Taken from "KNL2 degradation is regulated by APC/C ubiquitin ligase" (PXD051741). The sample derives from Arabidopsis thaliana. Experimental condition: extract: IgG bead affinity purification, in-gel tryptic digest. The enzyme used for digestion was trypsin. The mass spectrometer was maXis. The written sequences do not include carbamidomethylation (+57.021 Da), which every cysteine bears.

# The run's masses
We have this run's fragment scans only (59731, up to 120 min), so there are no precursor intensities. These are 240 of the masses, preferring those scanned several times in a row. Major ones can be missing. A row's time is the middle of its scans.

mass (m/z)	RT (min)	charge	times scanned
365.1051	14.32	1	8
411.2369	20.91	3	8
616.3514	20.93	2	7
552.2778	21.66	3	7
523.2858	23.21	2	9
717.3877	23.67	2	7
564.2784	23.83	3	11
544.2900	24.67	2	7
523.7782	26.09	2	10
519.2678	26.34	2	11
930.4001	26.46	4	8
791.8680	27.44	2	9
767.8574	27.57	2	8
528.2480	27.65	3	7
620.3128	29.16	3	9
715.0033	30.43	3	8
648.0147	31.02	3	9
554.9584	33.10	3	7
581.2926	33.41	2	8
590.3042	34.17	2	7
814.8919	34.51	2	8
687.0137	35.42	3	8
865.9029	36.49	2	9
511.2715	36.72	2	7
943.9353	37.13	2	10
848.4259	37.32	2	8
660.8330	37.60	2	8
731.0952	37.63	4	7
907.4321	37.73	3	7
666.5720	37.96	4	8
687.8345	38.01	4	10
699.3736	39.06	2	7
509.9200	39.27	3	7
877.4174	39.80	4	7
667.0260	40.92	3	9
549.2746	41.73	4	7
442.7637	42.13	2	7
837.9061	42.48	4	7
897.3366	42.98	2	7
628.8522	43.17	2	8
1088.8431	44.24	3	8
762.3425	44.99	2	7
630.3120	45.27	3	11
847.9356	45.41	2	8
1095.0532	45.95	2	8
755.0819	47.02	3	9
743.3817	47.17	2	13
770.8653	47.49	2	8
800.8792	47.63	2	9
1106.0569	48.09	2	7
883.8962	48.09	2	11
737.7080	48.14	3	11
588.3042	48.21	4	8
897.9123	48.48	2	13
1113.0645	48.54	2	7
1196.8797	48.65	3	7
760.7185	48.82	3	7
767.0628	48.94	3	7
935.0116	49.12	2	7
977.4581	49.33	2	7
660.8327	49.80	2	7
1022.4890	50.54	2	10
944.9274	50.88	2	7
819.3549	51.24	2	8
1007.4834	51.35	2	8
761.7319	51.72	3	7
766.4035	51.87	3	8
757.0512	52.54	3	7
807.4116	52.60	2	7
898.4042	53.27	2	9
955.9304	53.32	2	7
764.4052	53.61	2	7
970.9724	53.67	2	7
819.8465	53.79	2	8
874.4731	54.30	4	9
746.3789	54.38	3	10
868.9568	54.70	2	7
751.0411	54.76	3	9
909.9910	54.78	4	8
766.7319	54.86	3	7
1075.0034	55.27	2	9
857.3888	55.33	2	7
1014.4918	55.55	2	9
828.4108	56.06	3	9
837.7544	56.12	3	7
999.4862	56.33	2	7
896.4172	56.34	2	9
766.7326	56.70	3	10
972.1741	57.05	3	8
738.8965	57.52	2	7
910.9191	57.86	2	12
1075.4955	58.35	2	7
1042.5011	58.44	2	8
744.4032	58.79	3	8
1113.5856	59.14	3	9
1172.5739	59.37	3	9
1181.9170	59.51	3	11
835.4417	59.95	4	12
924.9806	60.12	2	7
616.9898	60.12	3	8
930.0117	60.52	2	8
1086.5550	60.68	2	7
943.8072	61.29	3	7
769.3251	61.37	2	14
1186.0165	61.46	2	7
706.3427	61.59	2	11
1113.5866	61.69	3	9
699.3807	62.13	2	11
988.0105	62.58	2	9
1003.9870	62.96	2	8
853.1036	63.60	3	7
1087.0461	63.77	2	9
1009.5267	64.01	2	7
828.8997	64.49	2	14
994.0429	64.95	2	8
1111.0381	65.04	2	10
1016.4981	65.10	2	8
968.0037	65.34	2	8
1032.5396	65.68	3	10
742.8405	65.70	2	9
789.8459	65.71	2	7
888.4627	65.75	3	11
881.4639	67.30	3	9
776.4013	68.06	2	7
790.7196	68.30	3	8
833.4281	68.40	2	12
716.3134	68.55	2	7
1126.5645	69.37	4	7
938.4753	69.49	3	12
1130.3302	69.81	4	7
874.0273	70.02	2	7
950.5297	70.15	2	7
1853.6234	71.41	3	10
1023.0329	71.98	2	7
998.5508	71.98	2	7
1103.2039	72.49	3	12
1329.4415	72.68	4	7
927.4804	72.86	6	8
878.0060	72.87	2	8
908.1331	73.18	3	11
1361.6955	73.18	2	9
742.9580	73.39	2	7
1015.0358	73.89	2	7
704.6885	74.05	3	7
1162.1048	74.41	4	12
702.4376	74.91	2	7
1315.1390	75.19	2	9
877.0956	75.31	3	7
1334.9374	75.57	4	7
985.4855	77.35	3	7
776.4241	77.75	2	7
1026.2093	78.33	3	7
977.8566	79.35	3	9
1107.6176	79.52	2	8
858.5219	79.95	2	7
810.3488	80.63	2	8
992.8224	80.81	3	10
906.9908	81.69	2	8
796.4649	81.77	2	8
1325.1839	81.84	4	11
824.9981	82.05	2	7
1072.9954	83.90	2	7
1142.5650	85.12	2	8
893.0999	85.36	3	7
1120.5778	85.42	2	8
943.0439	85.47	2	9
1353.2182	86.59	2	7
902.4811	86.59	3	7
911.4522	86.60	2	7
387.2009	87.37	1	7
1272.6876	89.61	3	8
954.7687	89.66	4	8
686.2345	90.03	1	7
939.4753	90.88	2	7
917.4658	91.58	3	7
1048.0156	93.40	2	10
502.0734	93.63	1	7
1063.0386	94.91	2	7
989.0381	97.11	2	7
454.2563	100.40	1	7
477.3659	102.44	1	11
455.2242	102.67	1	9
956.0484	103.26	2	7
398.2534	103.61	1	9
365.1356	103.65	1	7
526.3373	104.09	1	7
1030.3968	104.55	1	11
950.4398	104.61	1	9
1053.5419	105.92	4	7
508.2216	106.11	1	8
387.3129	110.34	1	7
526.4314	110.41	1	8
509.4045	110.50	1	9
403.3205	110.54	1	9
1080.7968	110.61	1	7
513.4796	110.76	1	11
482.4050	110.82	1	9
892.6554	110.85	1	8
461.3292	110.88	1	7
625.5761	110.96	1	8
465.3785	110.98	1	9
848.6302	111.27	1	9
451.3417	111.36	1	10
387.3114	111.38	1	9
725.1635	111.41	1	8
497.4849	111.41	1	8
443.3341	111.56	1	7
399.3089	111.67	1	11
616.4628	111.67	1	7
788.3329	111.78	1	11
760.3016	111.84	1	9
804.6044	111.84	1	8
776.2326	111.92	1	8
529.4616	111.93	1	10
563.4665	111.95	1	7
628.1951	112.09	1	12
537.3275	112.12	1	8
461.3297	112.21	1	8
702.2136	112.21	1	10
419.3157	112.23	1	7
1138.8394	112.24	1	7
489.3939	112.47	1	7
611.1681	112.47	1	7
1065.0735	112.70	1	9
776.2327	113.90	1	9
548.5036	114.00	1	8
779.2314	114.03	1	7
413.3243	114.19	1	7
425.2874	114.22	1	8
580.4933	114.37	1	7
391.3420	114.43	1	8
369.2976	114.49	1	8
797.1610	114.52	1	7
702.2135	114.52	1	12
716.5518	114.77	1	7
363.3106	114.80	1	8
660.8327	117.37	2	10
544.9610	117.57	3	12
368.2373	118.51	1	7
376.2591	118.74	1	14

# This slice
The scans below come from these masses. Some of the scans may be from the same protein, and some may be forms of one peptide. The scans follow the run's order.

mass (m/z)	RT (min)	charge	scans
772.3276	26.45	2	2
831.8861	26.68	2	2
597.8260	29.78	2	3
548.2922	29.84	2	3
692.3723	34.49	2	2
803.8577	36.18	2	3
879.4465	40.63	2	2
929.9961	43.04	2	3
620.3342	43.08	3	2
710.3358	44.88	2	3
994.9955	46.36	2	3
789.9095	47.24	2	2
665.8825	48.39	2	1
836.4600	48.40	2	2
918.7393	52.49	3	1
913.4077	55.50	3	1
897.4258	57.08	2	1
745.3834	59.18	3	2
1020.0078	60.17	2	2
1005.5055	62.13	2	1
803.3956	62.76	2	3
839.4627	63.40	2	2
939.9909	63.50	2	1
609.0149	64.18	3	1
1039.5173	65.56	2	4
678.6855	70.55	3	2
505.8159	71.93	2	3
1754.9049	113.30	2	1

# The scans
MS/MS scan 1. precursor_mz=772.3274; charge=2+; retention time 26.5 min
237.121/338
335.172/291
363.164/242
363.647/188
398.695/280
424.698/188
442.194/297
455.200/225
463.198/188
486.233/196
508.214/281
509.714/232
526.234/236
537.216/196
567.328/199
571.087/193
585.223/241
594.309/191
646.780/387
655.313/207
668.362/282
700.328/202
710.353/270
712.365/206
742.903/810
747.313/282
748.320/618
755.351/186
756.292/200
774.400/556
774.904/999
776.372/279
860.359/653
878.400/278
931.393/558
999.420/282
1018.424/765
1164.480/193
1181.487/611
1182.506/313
Interpretation: GGFTYSACVDDHSK, probability 90%
Fragment matches: 335.172 a4+, 363.164 b4+, 486.233 y4+, 508.214 b5-H2O+, 509.714 y9++, 526.234 b5+, 700.328 y6+, 860.359 y7+, 931.393 y8+, 1018.424 y9+, 1164.480 y10-NH3+, 1181.487 y10+

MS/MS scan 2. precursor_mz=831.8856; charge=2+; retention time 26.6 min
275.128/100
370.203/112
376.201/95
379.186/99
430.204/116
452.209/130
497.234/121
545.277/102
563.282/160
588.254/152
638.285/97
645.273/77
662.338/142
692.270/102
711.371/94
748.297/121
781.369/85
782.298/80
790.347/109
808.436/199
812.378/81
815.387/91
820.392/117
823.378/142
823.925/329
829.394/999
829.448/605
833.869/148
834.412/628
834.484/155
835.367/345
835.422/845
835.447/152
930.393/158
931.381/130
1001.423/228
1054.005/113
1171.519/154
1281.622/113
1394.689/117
Interpretation: GISYAAVATHADNCGR, probability 90%
Fragment matches: 545.277 b6-H2O+, 563.282 b6+, 662.338 b7+, 692.270 y6+, 823.378 precursor-NH3++, 930.393 y8+, 1001.423 y9+, 1171.519 y11+

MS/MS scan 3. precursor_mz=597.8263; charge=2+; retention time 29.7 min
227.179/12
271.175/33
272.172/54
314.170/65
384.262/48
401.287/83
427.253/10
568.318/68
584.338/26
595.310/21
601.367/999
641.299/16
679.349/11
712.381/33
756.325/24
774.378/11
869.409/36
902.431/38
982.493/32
Interpretation: VIILDEAHER, probability 90%
Fragment matches: 641.299 y5+, 756.325 y6+, 869.409 y7+, 982.493 y8+

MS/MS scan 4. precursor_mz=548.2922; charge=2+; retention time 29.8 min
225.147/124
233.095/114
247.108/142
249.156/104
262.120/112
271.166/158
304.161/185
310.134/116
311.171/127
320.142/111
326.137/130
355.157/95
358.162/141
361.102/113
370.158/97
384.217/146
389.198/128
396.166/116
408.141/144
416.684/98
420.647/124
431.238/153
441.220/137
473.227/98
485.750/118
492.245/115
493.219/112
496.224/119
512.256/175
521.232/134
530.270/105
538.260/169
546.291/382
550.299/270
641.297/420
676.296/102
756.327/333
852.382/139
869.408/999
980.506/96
Compared with scan 3, the neutral mass is about 99.07 Da lighter. Recurring here: scan 3's y5+, y6+ and y7+.
Interpretation: IILDEAHER, probability 95%
Fragment matches: 304.161 y2+, 358.162 int LDE, 370.158 y6-NH3++, 441.220 y3+, 512.256 y4+, 641.297 y5+, 756.327 y6+, 852.382 y7-NH3+, 869.408 y7+

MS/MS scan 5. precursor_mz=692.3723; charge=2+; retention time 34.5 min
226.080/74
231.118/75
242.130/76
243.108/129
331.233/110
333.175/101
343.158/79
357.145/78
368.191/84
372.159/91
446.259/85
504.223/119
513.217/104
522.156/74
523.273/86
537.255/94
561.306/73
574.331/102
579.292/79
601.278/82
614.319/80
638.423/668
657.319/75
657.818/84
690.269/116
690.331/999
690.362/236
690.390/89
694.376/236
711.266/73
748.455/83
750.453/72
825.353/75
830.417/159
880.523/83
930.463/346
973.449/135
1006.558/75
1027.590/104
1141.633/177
Interpretation: NQNFNQPPILAK, probability 90%
Fragment matches: 226.080 b2-NH3+, 243.108 b2+, 331.233 y3+, 504.223 b4+, 638.423 y6+, 880.523 y8+, 1027.590 y9+, 1141.633 y10+

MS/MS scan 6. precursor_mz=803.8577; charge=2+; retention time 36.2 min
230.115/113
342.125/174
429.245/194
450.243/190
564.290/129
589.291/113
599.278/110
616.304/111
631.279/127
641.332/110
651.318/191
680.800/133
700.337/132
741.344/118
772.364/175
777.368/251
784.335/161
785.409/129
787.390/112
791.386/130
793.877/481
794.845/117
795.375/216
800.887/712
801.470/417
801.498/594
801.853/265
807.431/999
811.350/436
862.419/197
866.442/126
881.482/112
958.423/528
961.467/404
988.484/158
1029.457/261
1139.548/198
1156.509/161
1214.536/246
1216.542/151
Interpretation: AASYGQAFCSNFQR, probability 99%
Fragment matches: 230.115 b3+, 450.243 y3+, 564.290 y4+, 631.279 b7-H2O+, 651.318 y5+, 680.800 y11-NH3++, 794.845 precursor-H2O++, 811.350 y6+, 958.423 y7+, 1029.457 y8+, 1214.536 y10+

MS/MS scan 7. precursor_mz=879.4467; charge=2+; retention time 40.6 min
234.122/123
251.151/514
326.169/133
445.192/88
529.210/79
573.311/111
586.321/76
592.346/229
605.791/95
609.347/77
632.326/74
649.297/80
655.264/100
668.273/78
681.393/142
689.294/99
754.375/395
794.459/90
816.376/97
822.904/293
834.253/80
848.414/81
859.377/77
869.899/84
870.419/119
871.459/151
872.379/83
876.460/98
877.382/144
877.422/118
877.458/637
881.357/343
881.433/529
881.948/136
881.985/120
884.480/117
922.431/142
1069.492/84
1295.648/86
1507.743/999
Interpretation: LHPVEIFYTQEPER, probability 90%
Fragment matches: 251.151 b2+, 326.169 int PVE, 586.321 int PVEIF, 754.375 y12++, 822.904 y13++, 922.431 y7+, 1069.492 y8+, 1507.743 y12+

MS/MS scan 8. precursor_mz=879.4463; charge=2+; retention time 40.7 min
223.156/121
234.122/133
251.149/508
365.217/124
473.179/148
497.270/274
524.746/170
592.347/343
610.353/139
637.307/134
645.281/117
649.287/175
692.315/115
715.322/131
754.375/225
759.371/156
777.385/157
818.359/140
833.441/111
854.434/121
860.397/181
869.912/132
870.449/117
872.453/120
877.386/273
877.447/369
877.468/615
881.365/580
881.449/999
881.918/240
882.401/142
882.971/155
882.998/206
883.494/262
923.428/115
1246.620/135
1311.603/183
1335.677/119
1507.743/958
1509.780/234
The same precursor as scan 7 and at about the same time. Recurring here: that scan's b2+, y12+ and y12++.
Interpretation: LHPVEIFYTQEPER, probability 60%
Fragment matches: 223.156 a2+, 251.149 b2+, 754.375 y12++, 759.371 y6+, 870.449 precursor-H2O++, 1311.603 y10+, 1507.743 y12+

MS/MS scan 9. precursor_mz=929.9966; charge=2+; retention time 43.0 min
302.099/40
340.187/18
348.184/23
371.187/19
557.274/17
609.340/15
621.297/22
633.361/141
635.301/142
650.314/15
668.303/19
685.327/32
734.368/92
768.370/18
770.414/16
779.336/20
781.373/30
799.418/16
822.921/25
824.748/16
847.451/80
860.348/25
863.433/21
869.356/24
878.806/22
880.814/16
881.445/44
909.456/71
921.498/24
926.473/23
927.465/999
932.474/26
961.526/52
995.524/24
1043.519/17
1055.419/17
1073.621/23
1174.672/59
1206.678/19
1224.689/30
Interpretation: TLNNNQTLILVGETGSGK, probability 90%
Fragment matches: 348.184 y4+, 557.274 b5+, 635.301 y7+, 668.303 b6-NH3+, 685.327 b6+, 734.368 y8+, 768.370 b7-H2O+, 822.921 y16++, 847.451 y9+, 881.445 b8-H2O+, 921.498 precursor-NH3++, 995.524 b9-NH3+, 1073.621 y11+, 1174.672 y12+, 1206.678 b11-H2O+, 1224.689 b11+

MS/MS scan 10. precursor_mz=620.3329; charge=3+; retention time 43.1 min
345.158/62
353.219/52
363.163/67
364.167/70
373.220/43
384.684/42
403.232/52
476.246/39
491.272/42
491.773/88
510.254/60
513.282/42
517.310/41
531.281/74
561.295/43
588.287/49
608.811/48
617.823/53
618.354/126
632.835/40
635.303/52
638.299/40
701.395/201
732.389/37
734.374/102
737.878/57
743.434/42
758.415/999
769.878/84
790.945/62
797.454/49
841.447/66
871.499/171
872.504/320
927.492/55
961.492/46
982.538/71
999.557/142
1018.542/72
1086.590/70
Interpretation: TLNNNQTLILVGETGSGK, probability 60%
Fragment matches: 635.303 y7+, 734.374 y8+

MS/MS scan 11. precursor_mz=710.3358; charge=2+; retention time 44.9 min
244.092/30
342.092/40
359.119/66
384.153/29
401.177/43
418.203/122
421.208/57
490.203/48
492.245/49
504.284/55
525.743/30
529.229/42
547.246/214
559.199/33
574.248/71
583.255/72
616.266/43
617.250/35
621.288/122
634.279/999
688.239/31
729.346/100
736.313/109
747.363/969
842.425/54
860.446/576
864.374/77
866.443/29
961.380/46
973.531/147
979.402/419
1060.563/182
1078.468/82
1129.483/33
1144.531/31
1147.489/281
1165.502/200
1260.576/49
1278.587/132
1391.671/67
Interpretation: FQDYFSGAPLM(+15.99)K, probability 90%
Fragment matches: 504.284 y4+, 866.443 y8+, 1144.531 y10+

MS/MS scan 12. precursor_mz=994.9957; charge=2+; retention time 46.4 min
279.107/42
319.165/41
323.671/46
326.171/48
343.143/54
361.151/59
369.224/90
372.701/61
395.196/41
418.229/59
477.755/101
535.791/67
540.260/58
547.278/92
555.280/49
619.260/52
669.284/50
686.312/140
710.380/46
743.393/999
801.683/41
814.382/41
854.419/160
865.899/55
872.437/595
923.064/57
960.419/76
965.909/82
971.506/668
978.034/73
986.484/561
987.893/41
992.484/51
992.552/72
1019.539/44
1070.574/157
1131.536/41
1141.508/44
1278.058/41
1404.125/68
Interpretation: no peptide assigned

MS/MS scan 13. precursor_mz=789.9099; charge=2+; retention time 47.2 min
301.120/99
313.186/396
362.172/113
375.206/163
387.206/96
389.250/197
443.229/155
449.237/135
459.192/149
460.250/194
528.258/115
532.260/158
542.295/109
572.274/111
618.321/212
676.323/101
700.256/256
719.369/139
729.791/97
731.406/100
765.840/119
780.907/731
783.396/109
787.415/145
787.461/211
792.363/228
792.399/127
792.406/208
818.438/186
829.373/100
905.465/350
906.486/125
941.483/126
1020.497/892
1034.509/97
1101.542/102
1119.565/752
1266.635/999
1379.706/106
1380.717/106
Interpretation: QAIFVDSSINDTIR, probability 99%
Fragment matches: 313.186 b3+, 362.172 int FVD, 389.250 y3+, 443.229 b4-NH3+, 460.250 b4+, 542.295 b5-NH3+, 618.321 y5+, 731.406 y6+, 780.907 precursor-H2O++, 818.438 y7+, 905.465 y8+, 1020.497 y9+, 1101.542 y10-H2O+, 1119.565 y10+, 1266.635 y11+, 1379.706 y12+, 1380.717 y12+ isotope

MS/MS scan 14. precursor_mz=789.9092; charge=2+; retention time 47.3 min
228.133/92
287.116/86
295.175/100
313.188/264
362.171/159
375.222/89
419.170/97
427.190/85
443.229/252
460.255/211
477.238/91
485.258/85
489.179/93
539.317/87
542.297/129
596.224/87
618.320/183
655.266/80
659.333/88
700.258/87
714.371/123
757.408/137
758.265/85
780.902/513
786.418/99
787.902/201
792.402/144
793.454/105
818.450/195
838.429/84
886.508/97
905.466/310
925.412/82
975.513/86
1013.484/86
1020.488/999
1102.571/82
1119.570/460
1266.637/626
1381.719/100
The same precursor as scan 13 and at about the same time. Recurring here: that scan's b3+, b4+, y5+, y7+, y8+, y9+, y10+ and y11+.
Interpretation: QAIFVDSSINDTIR, probability 90%
Fragment matches: 228.133 int IN, 295.175 b3-H2O+, 313.188 b3+, 362.171 int FVD, 443.229 b4-NH3+, 460.255 b4+, 542.297 b5-NH3+, 618.320 y5+, 714.371 y6-NH3+, 780.902 precursor-H2O++, 818.450 y7+, 905.466 y8+, 1020.488 y9+, 1119.570 y10+, 1266.637 y11+

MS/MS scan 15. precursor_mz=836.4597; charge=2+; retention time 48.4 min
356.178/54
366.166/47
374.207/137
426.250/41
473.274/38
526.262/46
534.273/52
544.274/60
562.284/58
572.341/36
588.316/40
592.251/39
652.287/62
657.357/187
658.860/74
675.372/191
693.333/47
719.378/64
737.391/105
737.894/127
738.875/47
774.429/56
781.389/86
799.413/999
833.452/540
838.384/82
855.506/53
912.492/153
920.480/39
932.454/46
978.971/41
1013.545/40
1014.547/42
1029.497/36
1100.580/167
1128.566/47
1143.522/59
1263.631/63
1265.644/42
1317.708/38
Interpretation: VVPLYSTLPPAMQQK, probability 99%
Fragment matches: 374.207 int PLY, 473.274 int VPLY, 534.273 y4+, 562.284 int PLYST, 572.341 b5+, 675.372 int PLYSTL, 737.391 y13++, 737.894 y13++ isotope, 799.413 y7+, 855.506 b8-H2O+, 912.492 y8+, 1013.545 y9+, 1014.547 y9+ isotope, 1100.580 y10+, 1263.631 y11+

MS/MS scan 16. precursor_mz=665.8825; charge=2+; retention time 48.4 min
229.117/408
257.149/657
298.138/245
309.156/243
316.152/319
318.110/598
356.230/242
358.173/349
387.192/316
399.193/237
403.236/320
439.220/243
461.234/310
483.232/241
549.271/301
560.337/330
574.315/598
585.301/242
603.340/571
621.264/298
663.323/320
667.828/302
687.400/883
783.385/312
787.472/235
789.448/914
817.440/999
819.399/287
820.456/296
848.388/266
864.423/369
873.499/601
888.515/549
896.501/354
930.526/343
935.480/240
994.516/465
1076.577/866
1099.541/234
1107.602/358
Interpretation: LGSSLSVILENAK, probability 90%
Fragment matches: 461.234 y4+, 574.315 y5+, 687.400 y6+, 873.499 y8+

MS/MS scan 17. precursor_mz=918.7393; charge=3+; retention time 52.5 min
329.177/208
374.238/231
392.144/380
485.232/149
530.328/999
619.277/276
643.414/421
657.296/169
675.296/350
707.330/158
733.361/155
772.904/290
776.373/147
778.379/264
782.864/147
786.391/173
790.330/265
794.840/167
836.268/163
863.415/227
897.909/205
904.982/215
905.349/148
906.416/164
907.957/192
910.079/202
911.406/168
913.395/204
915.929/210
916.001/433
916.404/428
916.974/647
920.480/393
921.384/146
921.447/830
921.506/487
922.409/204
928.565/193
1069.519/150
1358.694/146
Interpretation: FDEPSVDDSEM(+15.99)QNDDSGNLIGVVQK, probability 90%
Fragment matches: 374.238 y3+, 392.144 b3+, 530.328 y5+, 643.414 y6+, 675.296 b6+, 790.330 b7+, 905.349 b8+, 1358.694 y13+

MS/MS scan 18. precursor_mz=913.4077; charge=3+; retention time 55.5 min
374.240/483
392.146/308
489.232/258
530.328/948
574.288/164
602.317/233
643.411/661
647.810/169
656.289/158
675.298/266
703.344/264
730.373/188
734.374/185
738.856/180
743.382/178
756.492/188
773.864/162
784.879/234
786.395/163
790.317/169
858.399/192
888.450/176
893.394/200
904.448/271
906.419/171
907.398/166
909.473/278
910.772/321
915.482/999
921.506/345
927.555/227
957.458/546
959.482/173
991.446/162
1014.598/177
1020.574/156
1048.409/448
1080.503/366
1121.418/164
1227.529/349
Compared with scan 17, this peptide measures about 15.99 Da lighter. The peaks in common include that scan's b3+, b6+, b7+, y3+, y5+ and y6+.
Interpretation: FDEPSVDDSEMQNDDSGNLIGVVQK, probability 90%
Fragment matches: 374.240 y3+, 392.146 b3+, 530.328 y5+, 643.411 y6+, 675.298 b6+, 756.492 y7+, 790.317 b7+, 907.398 precursor-H2O+++, 927.555 y9+, 1014.598 y10+, 1121.418 b10+

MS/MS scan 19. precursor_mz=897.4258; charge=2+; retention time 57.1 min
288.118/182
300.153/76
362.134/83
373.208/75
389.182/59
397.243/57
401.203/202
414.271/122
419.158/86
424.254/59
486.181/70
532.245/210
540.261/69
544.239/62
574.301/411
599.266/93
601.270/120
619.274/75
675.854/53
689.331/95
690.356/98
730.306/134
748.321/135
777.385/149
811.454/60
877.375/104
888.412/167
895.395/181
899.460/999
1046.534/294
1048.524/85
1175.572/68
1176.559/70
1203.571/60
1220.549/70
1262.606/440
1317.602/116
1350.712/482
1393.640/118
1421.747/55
Interpretation: TGEIMSEFPLDPQMAK, probability 99%
Fragment matches: 288.118 b3+, 300.153 int GEI, 373.208 a4+, 401.203 b4+, 532.245 b5+, 574.301 y5+, 601.270 b6-H2O+, 619.274 b6+, 689.331 y6+, 730.306 b7-H2O+, 748.321 b7+, 877.375 b8-H2O+, 888.412 precursor-H2O++, 895.395 b8+, 899.460 y8+, 1046.534 y9+, 1175.572 y10+, 1220.549 b11+, 1262.606 y11+, 1317.602 b12+, 1393.640 y12+

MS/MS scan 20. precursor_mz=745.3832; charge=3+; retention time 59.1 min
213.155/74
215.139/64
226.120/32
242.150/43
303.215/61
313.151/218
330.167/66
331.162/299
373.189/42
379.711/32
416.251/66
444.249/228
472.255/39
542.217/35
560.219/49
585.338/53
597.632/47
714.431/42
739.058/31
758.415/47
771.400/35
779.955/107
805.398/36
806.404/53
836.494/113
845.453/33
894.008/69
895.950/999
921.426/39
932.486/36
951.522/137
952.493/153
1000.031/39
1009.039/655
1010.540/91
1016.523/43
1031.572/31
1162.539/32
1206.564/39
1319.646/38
Interpretation: TTQIPQFVIDAVDAETSDKR, probability 90%
Fragment matches: 226.120 int PQ, 242.150 int QI, 303.215 y2+, 313.151 b3-H2O+, 331.162 b3+, 373.189 int PQF, 416.251 a4+, 444.249 b4+, 472.255 int PQFV, 585.338 int PQFVI, 806.404 y7+, 895.950 y16++, 921.426 y8+, 952.493 y17++, 1016.523 y18++, 1206.564 y11+, 1319.646 y12+

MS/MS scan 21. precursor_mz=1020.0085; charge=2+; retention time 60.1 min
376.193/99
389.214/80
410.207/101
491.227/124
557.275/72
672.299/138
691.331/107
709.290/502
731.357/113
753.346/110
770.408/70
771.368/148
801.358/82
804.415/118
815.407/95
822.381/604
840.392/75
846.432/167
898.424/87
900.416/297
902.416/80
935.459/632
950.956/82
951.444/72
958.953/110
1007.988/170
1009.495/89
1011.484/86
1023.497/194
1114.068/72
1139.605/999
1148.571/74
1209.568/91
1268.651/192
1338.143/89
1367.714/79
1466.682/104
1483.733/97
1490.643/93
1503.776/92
Interpretation: YFVFDVEPPVGEATVGGQK, probability 90%
Fragment matches: 389.214 y4+, 410.207 b3+, 557.275 b4+, 672.299 b5+, 771.368 b6+, 815.407 y16++, 846.432 y9+, 900.416 b7+, 1139.605 y12+, 1268.651 y13+, 1367.714 y14+

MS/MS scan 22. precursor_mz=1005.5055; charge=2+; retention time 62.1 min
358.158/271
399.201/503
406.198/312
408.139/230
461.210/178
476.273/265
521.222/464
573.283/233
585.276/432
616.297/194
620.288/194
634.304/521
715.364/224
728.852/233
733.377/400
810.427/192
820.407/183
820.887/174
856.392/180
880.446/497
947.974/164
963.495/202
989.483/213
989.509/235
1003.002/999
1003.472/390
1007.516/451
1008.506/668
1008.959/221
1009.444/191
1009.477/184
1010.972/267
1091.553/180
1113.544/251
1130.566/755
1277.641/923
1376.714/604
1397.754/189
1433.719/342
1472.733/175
Interpretation: IDEYIVFQPLDSNEISK, probability 90%
Fragment matches: 358.158 b3+, 406.198 int EYI, 408.139 int DEY, 476.273 y4+, 521.222 b4+, 573.283 y5-NH3+, 616.297 b5-H2O+, 634.304 b5+, 715.364 b6-H2O+, 733.377 b6+, 880.446 b7+, 1008.506 b8+, 1113.544 y10-NH3+, 1130.566 y10+, 1277.641 y11+, 1376.714 y12+

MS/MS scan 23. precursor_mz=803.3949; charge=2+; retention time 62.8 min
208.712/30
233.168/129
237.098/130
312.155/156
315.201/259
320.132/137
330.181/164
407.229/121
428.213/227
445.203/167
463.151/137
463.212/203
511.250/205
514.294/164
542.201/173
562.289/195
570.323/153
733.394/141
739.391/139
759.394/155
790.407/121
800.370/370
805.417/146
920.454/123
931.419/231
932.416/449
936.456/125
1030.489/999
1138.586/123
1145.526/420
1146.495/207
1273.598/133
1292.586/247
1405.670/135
Interpretation: ISLFDVMDDPSAPAK, probability 99%
Fragment matches: 315.201 y3+, 570.323 y6+, 800.370 y8+, 931.419 y9+, 1030.489 y10+, 1145.526 y11+, 1273.598 b12-H2O+, 1292.586 y12+, 1405.670 y13+

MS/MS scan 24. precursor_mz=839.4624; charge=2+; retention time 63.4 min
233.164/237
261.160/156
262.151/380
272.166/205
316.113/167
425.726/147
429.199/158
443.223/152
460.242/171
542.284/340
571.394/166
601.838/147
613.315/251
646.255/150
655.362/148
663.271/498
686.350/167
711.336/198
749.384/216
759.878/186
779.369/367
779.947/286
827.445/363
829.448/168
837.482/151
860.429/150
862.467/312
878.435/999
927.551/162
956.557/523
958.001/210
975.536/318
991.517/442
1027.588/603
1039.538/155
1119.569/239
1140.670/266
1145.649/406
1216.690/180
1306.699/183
Interpretation: IFNSAGILLSETVWK, probability 90%
Fragment matches: 233.164 a2+, 261.160 b2+, 686.350 b7-NH3+, 749.384 y6+, 862.467 y7+, 975.536 y8+, 1145.649 y10+, 1216.690 y11+

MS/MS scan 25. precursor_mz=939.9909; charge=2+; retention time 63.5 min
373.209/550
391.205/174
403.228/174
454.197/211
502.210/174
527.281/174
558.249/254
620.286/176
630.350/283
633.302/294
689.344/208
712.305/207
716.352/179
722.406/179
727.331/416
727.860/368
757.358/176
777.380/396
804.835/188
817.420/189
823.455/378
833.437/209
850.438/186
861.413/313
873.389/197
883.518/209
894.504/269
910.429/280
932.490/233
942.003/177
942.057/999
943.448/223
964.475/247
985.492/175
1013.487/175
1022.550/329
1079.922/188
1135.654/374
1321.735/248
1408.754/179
Interpretation: AGIDNSSVLQATDLFISK, probability 90%
Fragment matches: 454.197 b5-NH3+, 558.249 b6+, 722.406 y6+, 727.331 b8-NH3+, 823.455 y7+, 985.492 b10+, 1022.550 y9+, 1321.735 y12+, 1408.754 y13+

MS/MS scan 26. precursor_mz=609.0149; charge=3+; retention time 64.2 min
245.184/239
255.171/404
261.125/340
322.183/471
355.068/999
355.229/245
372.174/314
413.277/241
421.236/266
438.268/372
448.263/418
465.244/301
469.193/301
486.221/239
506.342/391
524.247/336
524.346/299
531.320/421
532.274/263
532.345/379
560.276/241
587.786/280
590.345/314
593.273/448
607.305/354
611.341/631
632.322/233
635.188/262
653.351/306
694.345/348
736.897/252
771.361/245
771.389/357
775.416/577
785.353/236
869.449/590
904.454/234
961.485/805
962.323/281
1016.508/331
Interpretation: QVPLLLSIGEEDTALVK, probability 90%
Fragment matches: 413.277 y4-NH3+, 421.236 b4-NH3+, 438.268 b4+, 775.416 y7+, 904.454 y8+, 961.485 y9+

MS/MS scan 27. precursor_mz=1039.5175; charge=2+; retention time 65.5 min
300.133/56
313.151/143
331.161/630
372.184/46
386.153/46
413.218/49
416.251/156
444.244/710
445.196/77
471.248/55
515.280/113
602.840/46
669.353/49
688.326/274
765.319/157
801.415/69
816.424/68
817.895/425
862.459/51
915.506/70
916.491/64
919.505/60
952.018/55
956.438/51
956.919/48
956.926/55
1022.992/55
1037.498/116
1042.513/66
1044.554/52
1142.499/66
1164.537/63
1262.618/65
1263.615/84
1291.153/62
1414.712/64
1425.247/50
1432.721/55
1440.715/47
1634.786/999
Relative to scan 20, the neutral mass is about 156.11 Da lighter. Recurring here: that scan's b3+ and b4+. Moved by the same mass, divided by the ion's charge: that scan's y8+ to 765.319 (y7+ here), y16++ to 817.895 (y15++ here).
Interpretation: TTQIPQFVIDAVDAETSDK, probability 90%
Fragment matches: 313.151 b3-H2O+, 331.161 b3+, 416.251 a4+, 444.244 b4+, 669.353 b6+, 765.319 y7+, 816.424 b7+, 817.895 y15++, 915.506 b8+, 1262.618 y12+, 1263.615 y12+ isotope, 1634.786 y15+

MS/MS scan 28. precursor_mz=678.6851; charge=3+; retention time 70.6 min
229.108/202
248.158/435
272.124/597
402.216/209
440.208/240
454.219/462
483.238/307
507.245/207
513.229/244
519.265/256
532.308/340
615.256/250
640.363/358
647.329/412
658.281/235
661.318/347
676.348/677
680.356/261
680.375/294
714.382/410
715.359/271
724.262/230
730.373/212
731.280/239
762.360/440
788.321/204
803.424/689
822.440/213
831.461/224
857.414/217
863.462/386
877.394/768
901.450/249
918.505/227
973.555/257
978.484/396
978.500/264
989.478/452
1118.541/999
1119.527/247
Interpretation: ALEVLNYLGALDDDGNLTK, probability 90%
Fragment matches: 248.158 y2+, 532.308 y5+, 640.363 b6+, 647.329 y6+, 762.360 y7+, 803.424 b7+, 877.394 y8+, 1118.541 y11+

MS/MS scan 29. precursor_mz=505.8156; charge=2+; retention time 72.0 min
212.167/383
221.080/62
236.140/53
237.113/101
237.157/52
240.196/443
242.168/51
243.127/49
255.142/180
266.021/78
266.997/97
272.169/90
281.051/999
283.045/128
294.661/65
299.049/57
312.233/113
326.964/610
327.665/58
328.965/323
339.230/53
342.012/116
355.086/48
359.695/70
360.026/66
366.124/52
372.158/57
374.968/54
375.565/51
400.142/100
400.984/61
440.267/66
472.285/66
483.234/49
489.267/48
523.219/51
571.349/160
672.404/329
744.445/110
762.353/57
Interpretation: no peptide assigned

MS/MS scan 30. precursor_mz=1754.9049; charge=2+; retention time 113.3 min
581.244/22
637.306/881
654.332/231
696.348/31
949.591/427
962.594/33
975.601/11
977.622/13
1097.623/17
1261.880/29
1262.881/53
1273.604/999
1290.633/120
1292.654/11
Interpretation: no confident match

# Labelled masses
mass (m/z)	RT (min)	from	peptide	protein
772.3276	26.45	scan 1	GGFTYSACVDDHSK	VSR1
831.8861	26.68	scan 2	GISYAAVATHADNCGR	VCL1
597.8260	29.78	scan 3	VIILDEAHER	At3g62310 (or a close relative)
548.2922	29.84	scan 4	IILDEAHER	At3g62310 (or a close relative)
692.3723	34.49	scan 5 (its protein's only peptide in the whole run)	NQNFNQPPILAK	CPL2 (rests on one peptide)
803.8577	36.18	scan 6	AASYGQAFCSNFQR	VCL1
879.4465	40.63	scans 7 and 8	LHPVEIFYTQEPER	At3g62310 (or a close relative)
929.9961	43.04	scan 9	TLNNNQTLILVGETGSGK	At3g62310
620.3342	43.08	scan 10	TLNNNQTLILVGETGSGK (uncertain)	At3g62310, if the peptide is right
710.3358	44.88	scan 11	FQDYFSGAPLM(+15.99)K	At3g62310
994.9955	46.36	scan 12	not assigned	-
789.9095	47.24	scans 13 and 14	QAIFVDSSINDTIR	VCL1
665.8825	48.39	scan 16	LGSSLSVILENAK	CLPB4
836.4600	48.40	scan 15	VVPLYSTLPPAMQQK	At3g62310 (or a close relative)
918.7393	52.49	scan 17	FDEPSVDDSEM(+15.99)QNDDSGNLIGVVQK	VCL1
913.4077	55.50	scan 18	FDEPSVDDSEMQNDDSGNLIGVVQK	VCL1
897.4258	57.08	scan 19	TGEIMSEFPLDPQMAK	At3g62310
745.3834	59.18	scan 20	TTQIPQFVIDAVDAETSDKR	At3g62310
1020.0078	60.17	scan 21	YFVFDVEPPVGEATVGGQK	60S ribosomal export protein NMD3 (A0A7G2EB84)
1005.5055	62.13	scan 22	IDEYIVFQPLDSNEISK	CLPB4
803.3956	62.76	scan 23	ISLFDVMDDPSAPAK	At3g62310
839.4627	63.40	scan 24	IFNSAGILLSETVWK	VCL1
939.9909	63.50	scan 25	AGIDNSSVLQATDLFISK	CLPB4
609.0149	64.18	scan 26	QVPLLLSIGEEDTALVK	VCL1
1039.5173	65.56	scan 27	TTQIPQFVIDAVDAETSDK	At3g62310
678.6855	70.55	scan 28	ALEVLNYLGALDDDGNLTK	At3g62310
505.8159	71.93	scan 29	not assigned	-
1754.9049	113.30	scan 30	not assigned	-

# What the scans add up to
- Scans 2, 6, 13, 14, 17, 18, 24 and 26: 6 peptides of Protein VACUOLELESS1 (VCL1, Q93VQ0). These scans cover residues 70-84, 221-245, 416-429, 527-542, 559-575 and 710-723 of its 858 residues.
- Scans 3, 4, 7, 9, 11, 15, 19, 20, 23, 27 and 28: 11 peptides of Probable pre-mRNA-splicing factor ATP-dependent RNA helicase DEAH2 (At3g62310, Q9LZQ9). These scans cover residues 9-23, 73-110, 183-192, 227-238, 243-256, 311-325 and 466-500 of its 726 residues. 4 of the peptides could also come from a close relative. Scans 8 and 10 may belong here too.
- Scans 16, 22 and 25: 3 peptides of Chaperone protein ClpB4, mitochondrial (CLPB4, Q8VYJ7). These scans cover residues 135-152, 164-176 and 848-864 of its 964 residues.